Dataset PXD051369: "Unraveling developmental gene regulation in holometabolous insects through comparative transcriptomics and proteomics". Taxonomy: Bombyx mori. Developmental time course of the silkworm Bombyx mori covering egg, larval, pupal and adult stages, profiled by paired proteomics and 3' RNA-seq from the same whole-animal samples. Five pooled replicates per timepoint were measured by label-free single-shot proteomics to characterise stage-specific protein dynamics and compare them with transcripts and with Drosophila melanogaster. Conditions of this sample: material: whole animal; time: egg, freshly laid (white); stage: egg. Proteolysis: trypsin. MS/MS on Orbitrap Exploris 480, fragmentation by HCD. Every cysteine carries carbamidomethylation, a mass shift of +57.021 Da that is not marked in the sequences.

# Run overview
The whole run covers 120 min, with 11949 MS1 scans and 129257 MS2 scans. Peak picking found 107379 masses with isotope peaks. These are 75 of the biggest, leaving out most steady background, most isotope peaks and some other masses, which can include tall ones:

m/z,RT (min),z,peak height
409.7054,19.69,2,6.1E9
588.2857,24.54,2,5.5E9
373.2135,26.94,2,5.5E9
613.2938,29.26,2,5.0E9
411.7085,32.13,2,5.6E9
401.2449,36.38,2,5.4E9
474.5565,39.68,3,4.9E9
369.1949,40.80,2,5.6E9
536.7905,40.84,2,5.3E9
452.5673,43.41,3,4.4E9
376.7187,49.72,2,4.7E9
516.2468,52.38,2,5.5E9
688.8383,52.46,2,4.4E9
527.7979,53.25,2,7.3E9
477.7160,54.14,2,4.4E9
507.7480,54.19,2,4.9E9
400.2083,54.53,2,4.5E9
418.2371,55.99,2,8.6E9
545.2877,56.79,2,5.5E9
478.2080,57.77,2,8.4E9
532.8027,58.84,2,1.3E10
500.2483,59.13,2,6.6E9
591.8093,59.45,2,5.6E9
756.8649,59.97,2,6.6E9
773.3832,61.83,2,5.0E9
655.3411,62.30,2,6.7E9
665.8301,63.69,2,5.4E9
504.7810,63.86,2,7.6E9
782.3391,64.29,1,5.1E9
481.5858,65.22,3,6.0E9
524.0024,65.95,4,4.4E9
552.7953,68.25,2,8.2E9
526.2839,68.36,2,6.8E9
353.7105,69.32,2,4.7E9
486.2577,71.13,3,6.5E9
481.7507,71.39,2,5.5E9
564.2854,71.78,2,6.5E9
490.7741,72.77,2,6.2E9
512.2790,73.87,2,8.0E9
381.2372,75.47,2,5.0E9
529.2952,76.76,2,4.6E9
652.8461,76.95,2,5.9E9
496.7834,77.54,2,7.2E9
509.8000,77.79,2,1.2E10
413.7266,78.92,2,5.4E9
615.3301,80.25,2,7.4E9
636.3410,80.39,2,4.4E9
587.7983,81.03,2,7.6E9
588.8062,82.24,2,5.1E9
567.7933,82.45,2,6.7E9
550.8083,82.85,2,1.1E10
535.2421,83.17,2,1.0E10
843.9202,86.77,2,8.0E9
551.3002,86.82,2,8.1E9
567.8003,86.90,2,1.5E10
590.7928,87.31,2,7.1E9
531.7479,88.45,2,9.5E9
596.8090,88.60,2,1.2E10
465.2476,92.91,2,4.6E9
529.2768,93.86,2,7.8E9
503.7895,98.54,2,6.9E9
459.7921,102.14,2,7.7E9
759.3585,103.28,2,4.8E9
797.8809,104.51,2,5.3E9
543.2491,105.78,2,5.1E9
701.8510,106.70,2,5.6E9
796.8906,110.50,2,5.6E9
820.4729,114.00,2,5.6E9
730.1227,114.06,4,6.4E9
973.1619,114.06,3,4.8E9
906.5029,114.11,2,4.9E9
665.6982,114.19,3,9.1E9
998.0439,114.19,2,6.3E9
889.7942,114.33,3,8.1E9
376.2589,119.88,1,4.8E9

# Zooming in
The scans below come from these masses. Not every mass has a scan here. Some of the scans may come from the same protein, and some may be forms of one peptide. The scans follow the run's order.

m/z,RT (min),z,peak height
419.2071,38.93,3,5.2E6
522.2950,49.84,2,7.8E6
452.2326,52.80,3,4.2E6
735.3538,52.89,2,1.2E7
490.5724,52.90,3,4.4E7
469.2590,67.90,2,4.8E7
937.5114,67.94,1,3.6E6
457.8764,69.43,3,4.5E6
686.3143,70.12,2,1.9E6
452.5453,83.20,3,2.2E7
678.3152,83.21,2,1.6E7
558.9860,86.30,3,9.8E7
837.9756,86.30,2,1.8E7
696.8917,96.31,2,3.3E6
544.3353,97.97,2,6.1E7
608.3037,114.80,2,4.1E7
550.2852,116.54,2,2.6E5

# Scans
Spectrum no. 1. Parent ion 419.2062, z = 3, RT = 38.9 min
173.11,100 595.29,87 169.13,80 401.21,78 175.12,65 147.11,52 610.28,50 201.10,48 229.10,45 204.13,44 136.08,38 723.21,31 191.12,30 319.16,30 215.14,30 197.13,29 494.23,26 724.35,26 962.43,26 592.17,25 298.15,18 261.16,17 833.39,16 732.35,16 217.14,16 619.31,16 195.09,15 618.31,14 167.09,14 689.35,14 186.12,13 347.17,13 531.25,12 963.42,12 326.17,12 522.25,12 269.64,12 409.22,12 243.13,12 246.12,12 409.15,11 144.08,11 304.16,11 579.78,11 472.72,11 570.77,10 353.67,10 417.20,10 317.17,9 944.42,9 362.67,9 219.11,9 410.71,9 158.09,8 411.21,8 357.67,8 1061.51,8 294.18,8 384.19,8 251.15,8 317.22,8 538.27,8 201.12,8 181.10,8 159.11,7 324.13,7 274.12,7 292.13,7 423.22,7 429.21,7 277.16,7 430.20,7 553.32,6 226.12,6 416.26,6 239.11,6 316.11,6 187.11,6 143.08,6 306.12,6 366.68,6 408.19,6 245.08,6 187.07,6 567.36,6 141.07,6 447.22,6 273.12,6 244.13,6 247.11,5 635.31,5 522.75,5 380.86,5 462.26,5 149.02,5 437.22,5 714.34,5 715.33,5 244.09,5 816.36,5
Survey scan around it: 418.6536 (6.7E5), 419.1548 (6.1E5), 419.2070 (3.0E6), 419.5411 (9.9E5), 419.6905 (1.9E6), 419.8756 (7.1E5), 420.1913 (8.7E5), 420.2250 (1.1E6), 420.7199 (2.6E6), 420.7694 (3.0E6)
Potential peptides:
- PPVETHTFGRD, 0.99
Protein: DUF1907 domain-containing protein (101745847, A0A8R2QUA0)
Annotated peaks: 273.12 (y2-NH3); 294.18 (b3); 298.15 (y5++); 326.17 (internal PVE); 347.17 (y3); 357.67 (y6-H2O++); 366.68 (y6++); 408.19 (y7-H2O++); 417.20 (y7++); 423.22 (b4); 472.72 (y8-H2O++); 494.23 (y4); 522.25 (y9-H2O++); 531.25 (y9++); 570.77 (y10-H2O++); 579.78 (y10++); 595.29 (y5); 714.34 (y6-H2O); 715.33 (y6-NH3); 732.35 (y6); 816.36 (y7-NH3); 833.39 (y7); 944.42 (y8-H2O); 962.43 (y8); 1061.51 (y9)

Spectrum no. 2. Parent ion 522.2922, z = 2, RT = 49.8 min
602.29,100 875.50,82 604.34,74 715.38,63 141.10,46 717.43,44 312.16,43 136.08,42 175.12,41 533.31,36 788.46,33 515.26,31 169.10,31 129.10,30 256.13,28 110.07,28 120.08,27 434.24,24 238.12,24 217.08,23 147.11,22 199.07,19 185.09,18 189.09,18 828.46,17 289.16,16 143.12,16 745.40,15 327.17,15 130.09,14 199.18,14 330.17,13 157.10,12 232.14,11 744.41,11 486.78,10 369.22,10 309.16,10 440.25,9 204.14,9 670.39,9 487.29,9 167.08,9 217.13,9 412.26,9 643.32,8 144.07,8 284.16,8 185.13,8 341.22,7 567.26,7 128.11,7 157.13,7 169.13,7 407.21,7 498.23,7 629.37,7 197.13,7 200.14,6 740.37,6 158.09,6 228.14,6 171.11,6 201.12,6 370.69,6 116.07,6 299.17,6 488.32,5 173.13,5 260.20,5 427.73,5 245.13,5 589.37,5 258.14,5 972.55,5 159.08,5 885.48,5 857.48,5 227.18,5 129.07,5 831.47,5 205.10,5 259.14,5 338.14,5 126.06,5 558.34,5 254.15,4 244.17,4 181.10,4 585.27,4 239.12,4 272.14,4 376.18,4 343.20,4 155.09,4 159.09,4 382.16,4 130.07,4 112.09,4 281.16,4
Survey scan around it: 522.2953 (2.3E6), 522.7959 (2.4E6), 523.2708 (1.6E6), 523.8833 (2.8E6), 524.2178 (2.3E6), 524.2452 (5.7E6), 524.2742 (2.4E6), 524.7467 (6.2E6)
Potential peptides:
- APSALAVSATR, 0.90
Protein: Class II aldolase/adducin N-terminal domain-containing protein (A0A8R2RAS1)
Annotated peaks: 112.09 (imm. R-NH3); 141.10 (a2); 158.09 (y1-NH3); 169.10 (b2); 175.12 (y1); 228.14 (a3); 238.12 (b3-H2O); 256.13 (b3); 259.14 (y2-NH3); 299.17 (a4); 309.16 (b4-H2O); 327.17 (b4); 343.20 (internal SALA); 369.22 (internal PSAL); 412.26 (a5); 434.24 (y4); 440.25 (b5); 486.78 (y10++); 533.31 (y5); 604.34 (y6); 717.43 (y7); 788.46 (y8); 857.48 (y9-H2O); 875.50 (y9); 972.55 (y10)

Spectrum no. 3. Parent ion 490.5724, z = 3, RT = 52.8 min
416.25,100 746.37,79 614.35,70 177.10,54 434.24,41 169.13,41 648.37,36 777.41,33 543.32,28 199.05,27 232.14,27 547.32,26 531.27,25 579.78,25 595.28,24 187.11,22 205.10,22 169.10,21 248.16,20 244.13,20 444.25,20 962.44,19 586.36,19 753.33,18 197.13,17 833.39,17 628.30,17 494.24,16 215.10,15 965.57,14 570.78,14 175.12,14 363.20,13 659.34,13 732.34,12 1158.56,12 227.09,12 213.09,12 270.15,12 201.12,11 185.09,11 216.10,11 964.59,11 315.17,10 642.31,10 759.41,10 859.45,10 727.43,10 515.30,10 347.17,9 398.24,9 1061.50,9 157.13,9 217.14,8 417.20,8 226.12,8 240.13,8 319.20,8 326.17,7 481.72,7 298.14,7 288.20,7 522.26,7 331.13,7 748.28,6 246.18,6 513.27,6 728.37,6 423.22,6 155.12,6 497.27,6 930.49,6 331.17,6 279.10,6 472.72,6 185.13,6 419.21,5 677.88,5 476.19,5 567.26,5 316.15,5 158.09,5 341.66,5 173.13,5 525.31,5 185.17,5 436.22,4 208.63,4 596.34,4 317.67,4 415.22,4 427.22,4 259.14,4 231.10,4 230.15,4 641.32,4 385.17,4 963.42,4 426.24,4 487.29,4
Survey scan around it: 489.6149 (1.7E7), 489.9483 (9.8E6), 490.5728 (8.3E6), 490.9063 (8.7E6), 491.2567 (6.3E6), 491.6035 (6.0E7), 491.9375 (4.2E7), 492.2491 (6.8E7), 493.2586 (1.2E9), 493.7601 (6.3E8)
Relative to scan 1, the neutral mass is about 214.10 Da heavier. Shared peaks include that scan's y4, y5, y6, y7, y7++, y8, y9 and y10++.
Potential peptides:
- VDPPVETHTFGRD, 0.99
Protein: DUF1907 domain-containing protein (101745847, A0A8R2QUA0)
Annotated peaks: 187.11 (a2); 215.10 (b2); 298.14 (y5++); 347.17 (y3); 417.20 (y7++); 419.21 (y11+++); 472.72 (y8-H2O++); 481.72 (y8++); 494.24 (y4); 570.78 (y10-H2O++); 579.78 (y10++); 595.28 (y5); 628.30 (y11++); 732.34 (y6); 833.39 (y7); 962.44 (y8); 1061.50 (y9); 1158.56 (y10)

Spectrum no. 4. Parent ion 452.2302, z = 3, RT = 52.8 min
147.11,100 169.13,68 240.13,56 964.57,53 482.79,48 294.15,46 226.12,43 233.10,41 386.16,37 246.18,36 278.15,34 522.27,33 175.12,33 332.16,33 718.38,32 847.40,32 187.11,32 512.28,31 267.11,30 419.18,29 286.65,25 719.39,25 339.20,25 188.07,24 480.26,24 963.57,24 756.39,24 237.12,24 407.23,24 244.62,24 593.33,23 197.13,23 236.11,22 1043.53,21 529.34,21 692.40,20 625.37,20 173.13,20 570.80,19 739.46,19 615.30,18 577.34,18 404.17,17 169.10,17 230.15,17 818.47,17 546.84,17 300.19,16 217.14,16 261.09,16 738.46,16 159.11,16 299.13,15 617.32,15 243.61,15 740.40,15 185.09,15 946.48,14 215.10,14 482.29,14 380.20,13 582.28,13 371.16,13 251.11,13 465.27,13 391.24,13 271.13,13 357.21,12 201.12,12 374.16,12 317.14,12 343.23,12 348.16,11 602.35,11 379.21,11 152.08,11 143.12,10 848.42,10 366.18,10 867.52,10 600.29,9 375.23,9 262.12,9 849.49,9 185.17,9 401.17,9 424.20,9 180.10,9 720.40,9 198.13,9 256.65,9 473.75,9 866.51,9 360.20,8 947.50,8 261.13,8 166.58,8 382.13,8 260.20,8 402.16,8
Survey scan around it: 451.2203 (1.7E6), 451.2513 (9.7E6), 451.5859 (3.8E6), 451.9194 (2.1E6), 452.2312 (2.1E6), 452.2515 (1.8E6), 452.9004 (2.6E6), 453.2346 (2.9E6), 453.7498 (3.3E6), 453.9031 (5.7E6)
Against scan 3, the neutral mass is about 115.03 Da lighter. Recurring here: scan 3's b2. Moved by the same mass: scan 3's y4 to 379.21 (y3 here), y5 to 480.26 (y4 here), y6 to 617.32 (y5 here), y7 to 718.38 (y6 here), y8 to 847.40 (y7 here).
Potential peptides:
- VDPPVETHTFGR, 0.99
Protein: DUF1907 domain-containing protein (101745847, A0A8R2QUA0)
Annotated peaks: 175.12 (y1); 187.11 (a2); 215.10 (b2); 294.15 (b3-H2O); 379.21 (y3); 424.20 (y7++); 473.75 (y8++); 480.26 (y4); 522.27 (y9++); 570.80 (y10++); 600.29 (y5-NH3); 617.32 (y5); 718.38 (y6); 847.40 (y7); 946.48 (y8); 1043.53 (y9)

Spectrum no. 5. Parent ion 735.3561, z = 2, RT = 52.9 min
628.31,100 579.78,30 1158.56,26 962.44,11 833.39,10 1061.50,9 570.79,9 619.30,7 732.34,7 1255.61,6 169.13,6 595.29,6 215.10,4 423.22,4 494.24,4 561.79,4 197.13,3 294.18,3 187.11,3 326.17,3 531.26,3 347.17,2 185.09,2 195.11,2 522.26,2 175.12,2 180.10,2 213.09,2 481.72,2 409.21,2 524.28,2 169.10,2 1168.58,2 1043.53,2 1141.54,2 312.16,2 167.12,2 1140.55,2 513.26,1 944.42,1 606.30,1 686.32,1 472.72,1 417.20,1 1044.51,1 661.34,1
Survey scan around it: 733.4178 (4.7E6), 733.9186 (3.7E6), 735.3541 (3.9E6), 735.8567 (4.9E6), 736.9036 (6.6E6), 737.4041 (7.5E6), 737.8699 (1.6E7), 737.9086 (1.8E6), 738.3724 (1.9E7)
The same neutral mass as scan 3, at another charge and at about the same time. Shared peaks include that scan's y7, y7++, y8, y8++, y9, y10, y10++ and y11++.
Potential peptides:
- VDPPVETHTFGRD, 0.99
Protein: DUF1907 domain-containing protein (101745847, A0A8R2QUA0)
Annotated peaks: 167.12 (internal PP-CO); 169.13 (internal PV-CO); 185.09 (internal DP-CO); 187.11 (a2); 195.11 (internal PP); 197.13 (internal PV); 213.09 (internal DP); 215.10 (b2); 294.18 (internal PPV); 312.16 (b3); 326.17 (internal PVE); 347.17 (y3); 409.21 (b4); 417.20 (y7++); 423.22 (internal PPVE); 472.72 (y8-H2O++); 481.72 (y8++); 494.24 (y4); 524.28 (internal PPVET); 531.26 (y9++); 579.78 (y10++); 595.29 (y5); 628.31 (y11++); 661.34 (internal PPVETH); 732.34 (y6); 833.39 (y7); 944.42 (y8-H2O); 962.44 (y8); 1061.50 (y9); 1140.55 (y10-H2O); 1141.54 (y10-NH3); 1158.56 (y10); 1255.61 (y11)

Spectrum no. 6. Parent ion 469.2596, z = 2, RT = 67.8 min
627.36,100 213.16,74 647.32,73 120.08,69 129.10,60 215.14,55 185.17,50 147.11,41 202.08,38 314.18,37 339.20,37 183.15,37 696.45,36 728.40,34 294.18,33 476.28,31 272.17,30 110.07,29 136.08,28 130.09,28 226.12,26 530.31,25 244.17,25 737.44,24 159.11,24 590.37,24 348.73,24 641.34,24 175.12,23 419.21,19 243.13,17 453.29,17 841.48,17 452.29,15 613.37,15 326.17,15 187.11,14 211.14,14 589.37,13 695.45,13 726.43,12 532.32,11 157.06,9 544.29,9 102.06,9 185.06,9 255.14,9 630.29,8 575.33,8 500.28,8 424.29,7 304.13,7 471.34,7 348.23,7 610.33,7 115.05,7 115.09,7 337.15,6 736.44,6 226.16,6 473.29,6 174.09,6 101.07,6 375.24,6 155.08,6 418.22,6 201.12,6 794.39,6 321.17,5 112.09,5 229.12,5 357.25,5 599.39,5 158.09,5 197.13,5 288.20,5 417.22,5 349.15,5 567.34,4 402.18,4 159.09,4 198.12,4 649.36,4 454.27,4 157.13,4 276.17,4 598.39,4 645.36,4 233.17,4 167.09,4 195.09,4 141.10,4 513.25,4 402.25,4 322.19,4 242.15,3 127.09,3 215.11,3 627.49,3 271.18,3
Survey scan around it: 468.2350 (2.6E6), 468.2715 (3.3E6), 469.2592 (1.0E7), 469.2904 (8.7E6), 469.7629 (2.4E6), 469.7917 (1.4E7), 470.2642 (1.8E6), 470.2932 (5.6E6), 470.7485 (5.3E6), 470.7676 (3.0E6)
Potential peptides:
- SNFITSIR, 0.90
Protein: DUF1907 domain-containing protein (101745847, A0A8R2QUA0)
Annotated peaks: 112.09 (imm. R-NH3); 120.08 (imm. F); 158.09 (y1-NH3); 174.09 (a2); 175.12 (y1); 185.06 (b2-NH3); 202.08 (b2); 271.18 (y2-NH3); 288.20 (y2); 349.15 (b3); 375.24 (y3); 476.28 (y4); 589.37 (y5); 736.44 (y6)

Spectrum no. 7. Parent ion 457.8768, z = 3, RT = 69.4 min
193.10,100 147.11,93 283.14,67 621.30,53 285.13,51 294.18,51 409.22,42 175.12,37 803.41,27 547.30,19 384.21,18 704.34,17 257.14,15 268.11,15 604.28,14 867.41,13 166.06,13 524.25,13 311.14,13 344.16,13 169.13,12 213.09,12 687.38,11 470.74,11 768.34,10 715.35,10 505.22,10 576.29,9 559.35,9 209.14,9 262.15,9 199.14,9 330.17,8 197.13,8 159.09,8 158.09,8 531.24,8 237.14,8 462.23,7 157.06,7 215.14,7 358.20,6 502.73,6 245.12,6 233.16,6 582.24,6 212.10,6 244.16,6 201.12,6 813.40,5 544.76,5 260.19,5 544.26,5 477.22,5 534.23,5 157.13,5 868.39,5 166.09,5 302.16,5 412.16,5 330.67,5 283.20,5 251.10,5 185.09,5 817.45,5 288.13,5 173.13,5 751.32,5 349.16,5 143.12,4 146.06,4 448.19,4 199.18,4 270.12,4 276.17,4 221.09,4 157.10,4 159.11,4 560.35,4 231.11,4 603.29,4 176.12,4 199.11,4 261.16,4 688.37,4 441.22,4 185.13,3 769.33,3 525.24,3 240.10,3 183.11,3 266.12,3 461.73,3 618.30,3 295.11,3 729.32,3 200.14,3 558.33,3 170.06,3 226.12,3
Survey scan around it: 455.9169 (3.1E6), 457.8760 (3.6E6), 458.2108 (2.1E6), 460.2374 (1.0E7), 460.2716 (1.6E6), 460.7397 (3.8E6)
Potential peptides:
- GYFHVM(ox)PDFSR, 0.99
Protein: DUF1907 domain-containing protein (101745847, A0A8R2QUA0)
Annotated peaks: 158.09 (y1-NH3); 175.12 (y1); 176.12 (y1 13C); 193.10 (a2); 221.09 (b2); 245.12 (y2-NH3); 262.15 (y2); 384.21 (internal FHV); 409.22 (y3); 470.74 (y8-CH4SO++); 502.73 (y8++); 505.22 (b4); 524.25 (y4); 531.24 (internal FHVM(ox)); 603.29 (y5-H2O); 604.28 (b5); 621.30 (y5); 704.34 (y6-CH4SO); 751.32 (b6); 768.34 (y6); 803.41 (y7-CH4SO); 867.41 (y7)

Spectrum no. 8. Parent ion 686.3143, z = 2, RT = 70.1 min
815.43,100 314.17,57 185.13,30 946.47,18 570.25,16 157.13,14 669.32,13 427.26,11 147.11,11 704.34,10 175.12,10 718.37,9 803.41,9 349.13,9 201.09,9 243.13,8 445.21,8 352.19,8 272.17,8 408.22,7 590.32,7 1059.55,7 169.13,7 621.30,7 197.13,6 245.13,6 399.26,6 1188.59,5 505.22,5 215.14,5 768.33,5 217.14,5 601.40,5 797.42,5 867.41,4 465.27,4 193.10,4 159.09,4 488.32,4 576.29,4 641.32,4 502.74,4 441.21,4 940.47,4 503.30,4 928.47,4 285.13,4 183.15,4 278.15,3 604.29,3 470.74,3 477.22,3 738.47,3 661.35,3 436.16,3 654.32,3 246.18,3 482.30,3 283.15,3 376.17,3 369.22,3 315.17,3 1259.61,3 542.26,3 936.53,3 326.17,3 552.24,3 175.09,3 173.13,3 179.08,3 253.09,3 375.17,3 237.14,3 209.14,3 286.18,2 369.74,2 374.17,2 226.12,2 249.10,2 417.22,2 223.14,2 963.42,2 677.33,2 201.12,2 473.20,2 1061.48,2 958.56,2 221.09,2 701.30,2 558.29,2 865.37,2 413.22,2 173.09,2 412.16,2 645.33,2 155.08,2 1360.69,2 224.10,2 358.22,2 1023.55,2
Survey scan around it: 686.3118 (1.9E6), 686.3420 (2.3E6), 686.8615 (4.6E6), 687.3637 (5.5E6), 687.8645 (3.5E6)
Same neutral mass as scan 7, at another charge. Recurring here: scan 7's b2, b4, b5, y1, y5, y6, y7 and y8++.
Potential peptides:
- GYFHVM(ox)PDFSR, 0.90
Protein: DUF1907 domain-containing protein (101745847, A0A8R2QUA0)
Annotated peaks: 175.12 (y1); 193.10 (a2); 221.09 (b2); 376.17 (b6++); 470.74 (y8-CH4SO++); 473.20 (b8-H2O++); 477.22 (a4); 502.74 (y8++); 505.22 (b4); 576.29 (a5); 604.29 (b5); 621.30 (y5); 654.32 (precursor-CH4SO++); 704.34 (y6-CH4SO); 768.33 (y6); 803.41 (y7-CH4SO); 867.41 (y7); 940.47 (y8-CH4SO)

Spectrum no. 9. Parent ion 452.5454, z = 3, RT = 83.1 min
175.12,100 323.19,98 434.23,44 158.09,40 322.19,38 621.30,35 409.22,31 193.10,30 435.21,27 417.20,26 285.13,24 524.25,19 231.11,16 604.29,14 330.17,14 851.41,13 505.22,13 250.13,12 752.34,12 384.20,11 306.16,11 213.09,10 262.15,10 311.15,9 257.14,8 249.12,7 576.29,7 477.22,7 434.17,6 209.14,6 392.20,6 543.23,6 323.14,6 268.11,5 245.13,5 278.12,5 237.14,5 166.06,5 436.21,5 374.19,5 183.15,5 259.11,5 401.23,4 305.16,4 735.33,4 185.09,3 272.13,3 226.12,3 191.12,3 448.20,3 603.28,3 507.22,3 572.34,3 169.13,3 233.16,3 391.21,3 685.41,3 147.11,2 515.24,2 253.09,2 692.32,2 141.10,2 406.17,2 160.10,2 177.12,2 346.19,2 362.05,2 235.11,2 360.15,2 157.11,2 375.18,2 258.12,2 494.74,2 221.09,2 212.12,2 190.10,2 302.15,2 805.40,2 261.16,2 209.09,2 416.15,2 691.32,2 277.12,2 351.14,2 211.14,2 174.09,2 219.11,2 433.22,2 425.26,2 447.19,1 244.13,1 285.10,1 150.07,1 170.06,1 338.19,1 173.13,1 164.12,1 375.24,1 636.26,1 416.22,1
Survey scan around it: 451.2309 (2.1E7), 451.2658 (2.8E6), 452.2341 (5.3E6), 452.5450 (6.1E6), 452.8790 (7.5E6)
Against scan 7, the neutral mass is about 15.99 Da lighter. Shared peaks include scan 7's b2, b4, b5, y1, y2, y3, y4 and y5. Moved by the same mass, divided by the ion's charge: that scan's b6 to 735.33, y6 to 752.34, y7 to 851.41, y8++ to 494.74.
Potential peptides:
- GYFHVMPDFSR, 0.99
Protein: DUF1907 domain-containing protein (101745847, A0A8R2QUA0)
Annotated peaks: 157.11 (y1-H2O); 158.09 (y1-NH3); 175.12 (y1); 185.09 (internal PD-CO); 193.10 (a2); 209.14 (internal HV-CO); 213.09 (internal PD); 221.09 (b2); 235.11 (internal FS); 237.14 (internal HV); 245.13 (y2-NH3); 257.14 (internal FH-CO); 262.15 (y2); 285.13 (internal FH); 302.15 (y5-H2O++); 311.15 (y5++); 360.15 (internal PDF); 384.20 (internal FHV); 391.21 (y3-H2O); 409.22 (y3); 447.19 (internal PDFS); 448.20 (internal YFH); 477.22 (a4); 494.74 (y8++); 505.22 (b4); 507.22 (y4-NH3); 524.25 (y4); 576.29 (a5); 604.29 (b5); 621.30 (y5); 735.33 (b6); 752.34 (y6); 851.41 (y7)

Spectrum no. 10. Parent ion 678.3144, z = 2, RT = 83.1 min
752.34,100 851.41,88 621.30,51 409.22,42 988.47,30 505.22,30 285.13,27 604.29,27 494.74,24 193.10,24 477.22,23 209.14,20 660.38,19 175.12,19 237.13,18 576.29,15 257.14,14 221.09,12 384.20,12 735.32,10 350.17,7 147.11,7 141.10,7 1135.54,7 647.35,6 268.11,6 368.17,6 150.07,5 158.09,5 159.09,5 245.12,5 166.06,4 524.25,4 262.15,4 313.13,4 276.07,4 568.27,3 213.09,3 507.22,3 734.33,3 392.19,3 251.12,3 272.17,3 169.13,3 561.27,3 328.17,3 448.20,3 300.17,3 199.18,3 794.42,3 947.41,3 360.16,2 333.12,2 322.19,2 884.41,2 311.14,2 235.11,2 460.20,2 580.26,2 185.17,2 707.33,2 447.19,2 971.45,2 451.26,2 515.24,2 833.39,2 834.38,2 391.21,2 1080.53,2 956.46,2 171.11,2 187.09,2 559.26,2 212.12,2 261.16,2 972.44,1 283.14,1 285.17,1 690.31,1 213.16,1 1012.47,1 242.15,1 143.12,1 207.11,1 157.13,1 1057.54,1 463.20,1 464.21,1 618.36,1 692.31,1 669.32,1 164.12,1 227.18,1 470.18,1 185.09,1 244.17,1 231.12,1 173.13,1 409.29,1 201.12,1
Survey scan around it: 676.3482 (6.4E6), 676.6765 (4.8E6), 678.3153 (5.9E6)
The same neutral mass as scan 9, in a different charge state and at about the same time. Recurring here: that scan's y1, y2, y3, y4, y5, y6, y7 and y8++.
Potential peptides:
- GYFHVMPDFSR, 0.99
Protein: DUF1907 domain-containing protein (101745847, A0A8R2QUA0)
Annotated peaks: 158.09 (y1-NH3); 175.12 (y1); 185.09 (internal PD-CO); 193.10 (a2); 207.11 (internal FS-CO); 209.14 (internal HV-CO); 213.09 (internal PD); 221.09 (b2); 231.12 (internal VM); 235.11 (internal FS); 237.13 (internal HV); 245.12 (y2-NH3); 257.14 (internal FH-CO); 262.15 (y2); 283.14 (internal YF-CO); 285.13 (internal FH); 311.14 (internal YF); 360.16 (internal PDF); 368.17 (b6++); 384.20 (internal FHV); 391.21 (y3-H2O); 392.19 (y3-NH3); 409.22 (y3); 447.19 (internal PDFS); 448.20 (internal YFH); 477.22 (a4); 494.74 (y8++); 505.22 (b4); 507.22 (y4-NH3); 515.24 (internal FHVM); 524.25 (y4); 559.26 (y9-H2O++); 568.27 (y9++); 576.29 (a5); 604.29 (b5); 621.30 (y5); 707.33 (a6); 734.33 (y6-H2O); 735.32 (b6); 752.34 (y6); 833.39 (y7-H2O); 834.38 (y7-NH3); 851.41 (y7); 947.41 (b8); 988.47 (y8); 1135.54 (y9)

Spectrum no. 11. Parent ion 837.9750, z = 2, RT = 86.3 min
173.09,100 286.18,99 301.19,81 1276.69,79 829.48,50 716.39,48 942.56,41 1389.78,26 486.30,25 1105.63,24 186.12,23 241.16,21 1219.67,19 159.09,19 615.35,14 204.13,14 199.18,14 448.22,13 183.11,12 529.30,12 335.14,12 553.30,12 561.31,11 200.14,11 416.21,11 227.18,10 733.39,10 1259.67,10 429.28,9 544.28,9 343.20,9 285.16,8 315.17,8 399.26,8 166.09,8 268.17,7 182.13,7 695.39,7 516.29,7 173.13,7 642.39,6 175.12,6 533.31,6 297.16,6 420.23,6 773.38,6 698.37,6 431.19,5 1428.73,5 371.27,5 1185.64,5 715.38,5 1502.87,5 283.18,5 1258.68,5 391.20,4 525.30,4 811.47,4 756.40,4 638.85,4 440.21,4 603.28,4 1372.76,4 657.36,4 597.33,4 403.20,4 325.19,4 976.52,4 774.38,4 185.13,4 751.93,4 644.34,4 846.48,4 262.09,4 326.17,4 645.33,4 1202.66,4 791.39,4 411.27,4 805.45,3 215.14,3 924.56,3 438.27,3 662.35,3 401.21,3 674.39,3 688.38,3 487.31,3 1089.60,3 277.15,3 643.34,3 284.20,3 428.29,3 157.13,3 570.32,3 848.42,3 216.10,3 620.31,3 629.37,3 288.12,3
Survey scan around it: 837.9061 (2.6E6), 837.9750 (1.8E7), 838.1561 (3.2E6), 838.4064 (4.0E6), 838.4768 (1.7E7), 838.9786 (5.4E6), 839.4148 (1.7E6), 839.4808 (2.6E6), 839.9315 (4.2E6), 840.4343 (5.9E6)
Potential peptides:
- TALLGNYLLTEGKPGK, 0.99
Protein: DUF1907 domain-containing protein (101745847, A0A8R2QUA0)
Annotated peaks: 157.13 (internal AL-CO); 173.09 (b2); 185.13 (internal AL); 186.12 (y2-H2O); 199.18 (internal LL-CO); 204.13 (y2); 215.14 (internal LT); 227.18 (internal LL); 268.17 (b3-H2O); 277.15 (internal YL); 283.18 (y3-H2O); 284.20 (internal LLG); 285.16 (internal LGN); 286.18 (b3); 288.12 (internal TEG); 297.16 (internal EGK-H2O); 301.19 (y3); 315.17 (internal EGK); 335.14 (internal GNY); 371.27 (a4); 391.20 (internal NYL); 399.26 (b4); 401.21 (internal LTEG); 416.21 (internal TEGK); 429.28 (y4); 438.27 (b5-H2O); 448.22 (internal LGNY); 486.30 (y5); 553.30 (b6-NH3); 570.32 (b6); 597.33 (y6-H2O); 615.35 (y6); 638.85 (y12++); 695.39 (y13++); 715.38 (b7-H2O); 716.39 (y7); 733.39 (b7); 751.93 (y14++); 811.47 (y8-H2O); 829.48 (y8); 846.48 (b8); 924.56 (y9-H2O); 942.56 (y9); 1105.63 (y10); 1219.67 (y11); 1258.68 (y12-H2O); 1259.67 (y12-NH3); 1276.69 (y12); 1372.76 (y13-NH3); 1389.78 (y13); 1502.87 (y14)

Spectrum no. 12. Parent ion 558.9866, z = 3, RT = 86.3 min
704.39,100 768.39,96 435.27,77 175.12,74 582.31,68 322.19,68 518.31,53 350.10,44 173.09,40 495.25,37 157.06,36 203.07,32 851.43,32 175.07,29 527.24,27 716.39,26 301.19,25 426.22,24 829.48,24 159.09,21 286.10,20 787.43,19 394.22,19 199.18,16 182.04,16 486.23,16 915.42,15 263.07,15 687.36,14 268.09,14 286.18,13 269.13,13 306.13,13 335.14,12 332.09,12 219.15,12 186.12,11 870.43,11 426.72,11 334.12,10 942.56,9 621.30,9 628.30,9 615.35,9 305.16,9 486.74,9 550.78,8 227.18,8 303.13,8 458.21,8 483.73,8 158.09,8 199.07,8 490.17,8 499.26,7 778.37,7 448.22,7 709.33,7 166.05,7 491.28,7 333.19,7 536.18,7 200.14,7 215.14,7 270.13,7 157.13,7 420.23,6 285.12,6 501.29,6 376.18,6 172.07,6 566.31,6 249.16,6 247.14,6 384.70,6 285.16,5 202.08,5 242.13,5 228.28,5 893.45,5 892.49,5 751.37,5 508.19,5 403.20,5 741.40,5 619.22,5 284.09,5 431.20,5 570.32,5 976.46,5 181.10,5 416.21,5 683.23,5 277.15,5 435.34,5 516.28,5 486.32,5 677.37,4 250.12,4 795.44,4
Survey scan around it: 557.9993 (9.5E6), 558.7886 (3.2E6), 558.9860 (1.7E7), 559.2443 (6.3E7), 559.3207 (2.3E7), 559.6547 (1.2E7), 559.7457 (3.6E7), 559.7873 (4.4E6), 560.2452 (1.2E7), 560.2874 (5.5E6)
Same neutral mass as scan 11, in a different charge state and at about the same time. The peaks in common include scan 11's b2, b3, b6, y3, y6, y7, y8 and y9.
Potential peptides:
- TALLGNYLLTEGKPGK, 0.90
Protein: DUF1907 domain-containing protein (101745847, A0A8R2QUA0)
Annotated peaks: 173.09 (b2); 186.12 (y2-H2O); 286.18 (b3); 301.19 (y3); 570.32 (b6); 615.35 (y6); 716.39 (y7); 829.48 (y8); 942.56 (y9)
Probable co-eluting peptide: SDM(ox)WM(ox)IFR/2 at m/z 559.24, with 175.12 (y1); 203.07 (b2); 322.19 (y2); 350.10 (b3); 435.27 (y3); 536.18 (b4); 582.31 (y4); 768.39 (y5); 915.42 (y6)

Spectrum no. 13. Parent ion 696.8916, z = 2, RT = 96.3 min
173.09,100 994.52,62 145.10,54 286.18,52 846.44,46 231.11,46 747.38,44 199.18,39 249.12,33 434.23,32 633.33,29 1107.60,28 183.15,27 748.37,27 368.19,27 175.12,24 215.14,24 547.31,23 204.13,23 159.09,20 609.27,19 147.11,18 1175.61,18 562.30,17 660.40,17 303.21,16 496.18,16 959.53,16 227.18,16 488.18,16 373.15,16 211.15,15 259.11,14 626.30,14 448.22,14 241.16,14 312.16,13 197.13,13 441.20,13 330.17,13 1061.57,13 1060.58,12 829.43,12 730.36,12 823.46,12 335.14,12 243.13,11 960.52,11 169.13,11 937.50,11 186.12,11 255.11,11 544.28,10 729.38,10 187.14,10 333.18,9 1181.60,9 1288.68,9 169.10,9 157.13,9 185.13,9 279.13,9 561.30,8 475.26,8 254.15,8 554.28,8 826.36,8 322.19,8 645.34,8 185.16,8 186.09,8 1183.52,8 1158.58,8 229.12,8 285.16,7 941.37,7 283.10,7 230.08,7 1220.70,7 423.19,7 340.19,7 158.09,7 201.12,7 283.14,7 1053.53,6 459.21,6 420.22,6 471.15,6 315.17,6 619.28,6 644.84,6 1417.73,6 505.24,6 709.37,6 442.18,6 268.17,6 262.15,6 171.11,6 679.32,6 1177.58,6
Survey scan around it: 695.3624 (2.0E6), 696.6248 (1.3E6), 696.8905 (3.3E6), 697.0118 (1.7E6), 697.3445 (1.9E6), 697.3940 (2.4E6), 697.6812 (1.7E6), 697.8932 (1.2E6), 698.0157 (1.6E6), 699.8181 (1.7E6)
Compared with scan 11, the neutral mass is about 282.17 Da lighter. Shared peaks include that scan's b2, b3 and y2. Shifted by that mass: scan 11's y4 to 147.11 (y1 here), y6 to 333.18 (y3 here), y7 to 434.23 (y4 here), y8 to 547.31 (y5 here), y10 to 823.46 (y7 here).
Potential peptides:
- TALLGNYLLTEGK, 0.99
Protein: DUF1907 domain-containing protein (101745847, A0A8R2QUA0)
Annotated peaks: 145.10 (a2); 147.11 (y1); 173.09 (b2); 186.12 (y2-H2O); 204.13 (y2); 268.17 (b3-H2O); 285.16 (internal LGN); 286.18 (b3); 315.17 (y3-H2O); 322.19 (y6-NH3++); 333.18 (y3); 335.14 (internal GNY); 434.23 (y4); 448.22 (internal LGNY); 547.31 (y5); 823.46 (y7); 937.50 (y8); 994.52 (y9); 1107.60 (y10)

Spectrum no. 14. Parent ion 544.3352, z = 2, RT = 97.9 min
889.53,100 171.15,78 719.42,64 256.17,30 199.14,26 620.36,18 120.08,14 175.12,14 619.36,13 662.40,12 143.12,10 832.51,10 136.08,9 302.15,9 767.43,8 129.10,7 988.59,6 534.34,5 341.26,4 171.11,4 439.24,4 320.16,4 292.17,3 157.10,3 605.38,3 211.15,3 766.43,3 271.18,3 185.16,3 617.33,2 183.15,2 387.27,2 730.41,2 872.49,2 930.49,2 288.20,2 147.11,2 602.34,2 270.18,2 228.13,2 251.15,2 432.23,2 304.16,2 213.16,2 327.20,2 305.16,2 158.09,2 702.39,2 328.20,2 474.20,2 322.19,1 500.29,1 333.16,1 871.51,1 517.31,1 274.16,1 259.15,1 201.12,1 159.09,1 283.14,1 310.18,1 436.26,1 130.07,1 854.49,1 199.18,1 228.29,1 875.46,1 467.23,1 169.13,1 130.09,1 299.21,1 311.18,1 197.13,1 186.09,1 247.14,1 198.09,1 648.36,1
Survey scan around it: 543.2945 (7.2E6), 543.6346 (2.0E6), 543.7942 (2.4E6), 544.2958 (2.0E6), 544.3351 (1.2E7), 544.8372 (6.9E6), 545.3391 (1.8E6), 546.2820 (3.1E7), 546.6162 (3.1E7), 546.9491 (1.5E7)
Potential peptides:
- VVGLGGAFVLR, 0.99
Protein: DUF1907 domain-containing protein (101745847, A0A8R2QUA0)
Annotated peaks: 120.08 (imm. F); 129.10 (internal VG-CO); 143.12 (internal GL-CO); 157.10 (internal VG); 158.09 (y1-NH3); 171.11 (internal GL); 171.15 (a2); 175.12 (y1); 185.16 (internal VL-CO); 186.09 (internal GGA); 199.14 (b2); 213.16 (internal VL); 228.13 (internal GLG); 247.14 (internal FV); 256.17 (b3); 270.18 (internal VGL); 271.18 (y2-NH3); 288.20 (y2); 327.20 (internal VGLG); 333.16 (internal GGAF); 387.27 (y3); 517.31 (y4-NH3); 534.34 (y4); 605.38 (y5); 662.40 (y6); 702.39 (y7-NH3); 719.42 (y7); 832.51 (y8); 889.53 (y9); 988.59 (y10)

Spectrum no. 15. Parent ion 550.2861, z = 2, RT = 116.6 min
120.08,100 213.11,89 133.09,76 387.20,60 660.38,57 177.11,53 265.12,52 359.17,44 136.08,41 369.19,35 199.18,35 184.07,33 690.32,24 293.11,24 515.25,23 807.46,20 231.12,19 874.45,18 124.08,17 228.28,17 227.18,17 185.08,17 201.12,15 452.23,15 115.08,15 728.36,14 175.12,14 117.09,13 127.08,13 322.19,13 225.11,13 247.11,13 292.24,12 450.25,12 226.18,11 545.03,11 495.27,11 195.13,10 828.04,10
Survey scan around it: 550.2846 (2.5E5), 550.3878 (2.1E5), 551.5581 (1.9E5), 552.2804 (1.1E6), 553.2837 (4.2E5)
Potential peptides: no confident match

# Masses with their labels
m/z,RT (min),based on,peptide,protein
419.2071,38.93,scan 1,PPVETHTFGRD,DUF1907 domain-containing protein (A0A8R2QUA0)
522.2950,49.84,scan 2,APSALAVSATR,Class II aldolase/adducin N-terminal domain-containing protein (A0A8R2RAS1)
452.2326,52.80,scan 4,VDPPVETHTFGR,DUF1907 domain-containing protein (A0A8R2QUA0)
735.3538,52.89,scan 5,VDPPVETHTFGRD,DUF1907 domain-containing protein (A0A8R2QUA0)
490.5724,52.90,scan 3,VDPPVETHTFGRD,DUF1907 domain-containing protein (A0A8R2QUA0)
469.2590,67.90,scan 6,SNFITSIR,DUF1907 domain-containing protein (A0A8R2QUA0)
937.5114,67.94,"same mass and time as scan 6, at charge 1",SNFITSIR,DUF1907 domain-containing protein (A0A8R2QUA0)
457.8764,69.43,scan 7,GYFHVM(ox)PDFSR,DUF1907 domain-containing protein (A0A8R2QUA0)
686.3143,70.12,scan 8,GYFHVM(ox)PDFSR,DUF1907 domain-containing protein (A0A8R2QUA0)
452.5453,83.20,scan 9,GYFHVMPDFSR,DUF1907 domain-containing protein (A0A8R2QUA0)
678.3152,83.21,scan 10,GYFHVMPDFSR,DUF1907 domain-containing protein (A0A8R2QUA0)
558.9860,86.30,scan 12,TALLGNYLLTEGKPGK,DUF1907 domain-containing protein (A0A8R2QUA0)
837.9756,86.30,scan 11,TALLGNYLLTEGKPGK,DUF1907 domain-containing protein (A0A8R2QUA0)
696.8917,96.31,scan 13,TALLGNYLLTEGK,DUF1907 domain-containing protein (A0A8R2QUA0)
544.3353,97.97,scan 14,VVGLGGAFVLR,DUF1907 domain-containing protein (A0A8R2QUA0)
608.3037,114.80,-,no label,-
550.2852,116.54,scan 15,no label,-

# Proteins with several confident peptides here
- Scans 1, 3, 4, 5, 6, 7, 8, 9, 10, 11, 12, 13 and 14: 8 peptides of DUF1907 domain-containing protein (101745847, A0A8R2QUA0). These scans cover residues 189-204, 217-224, 235-245, 249-259 and 341-353 of its 353 residues.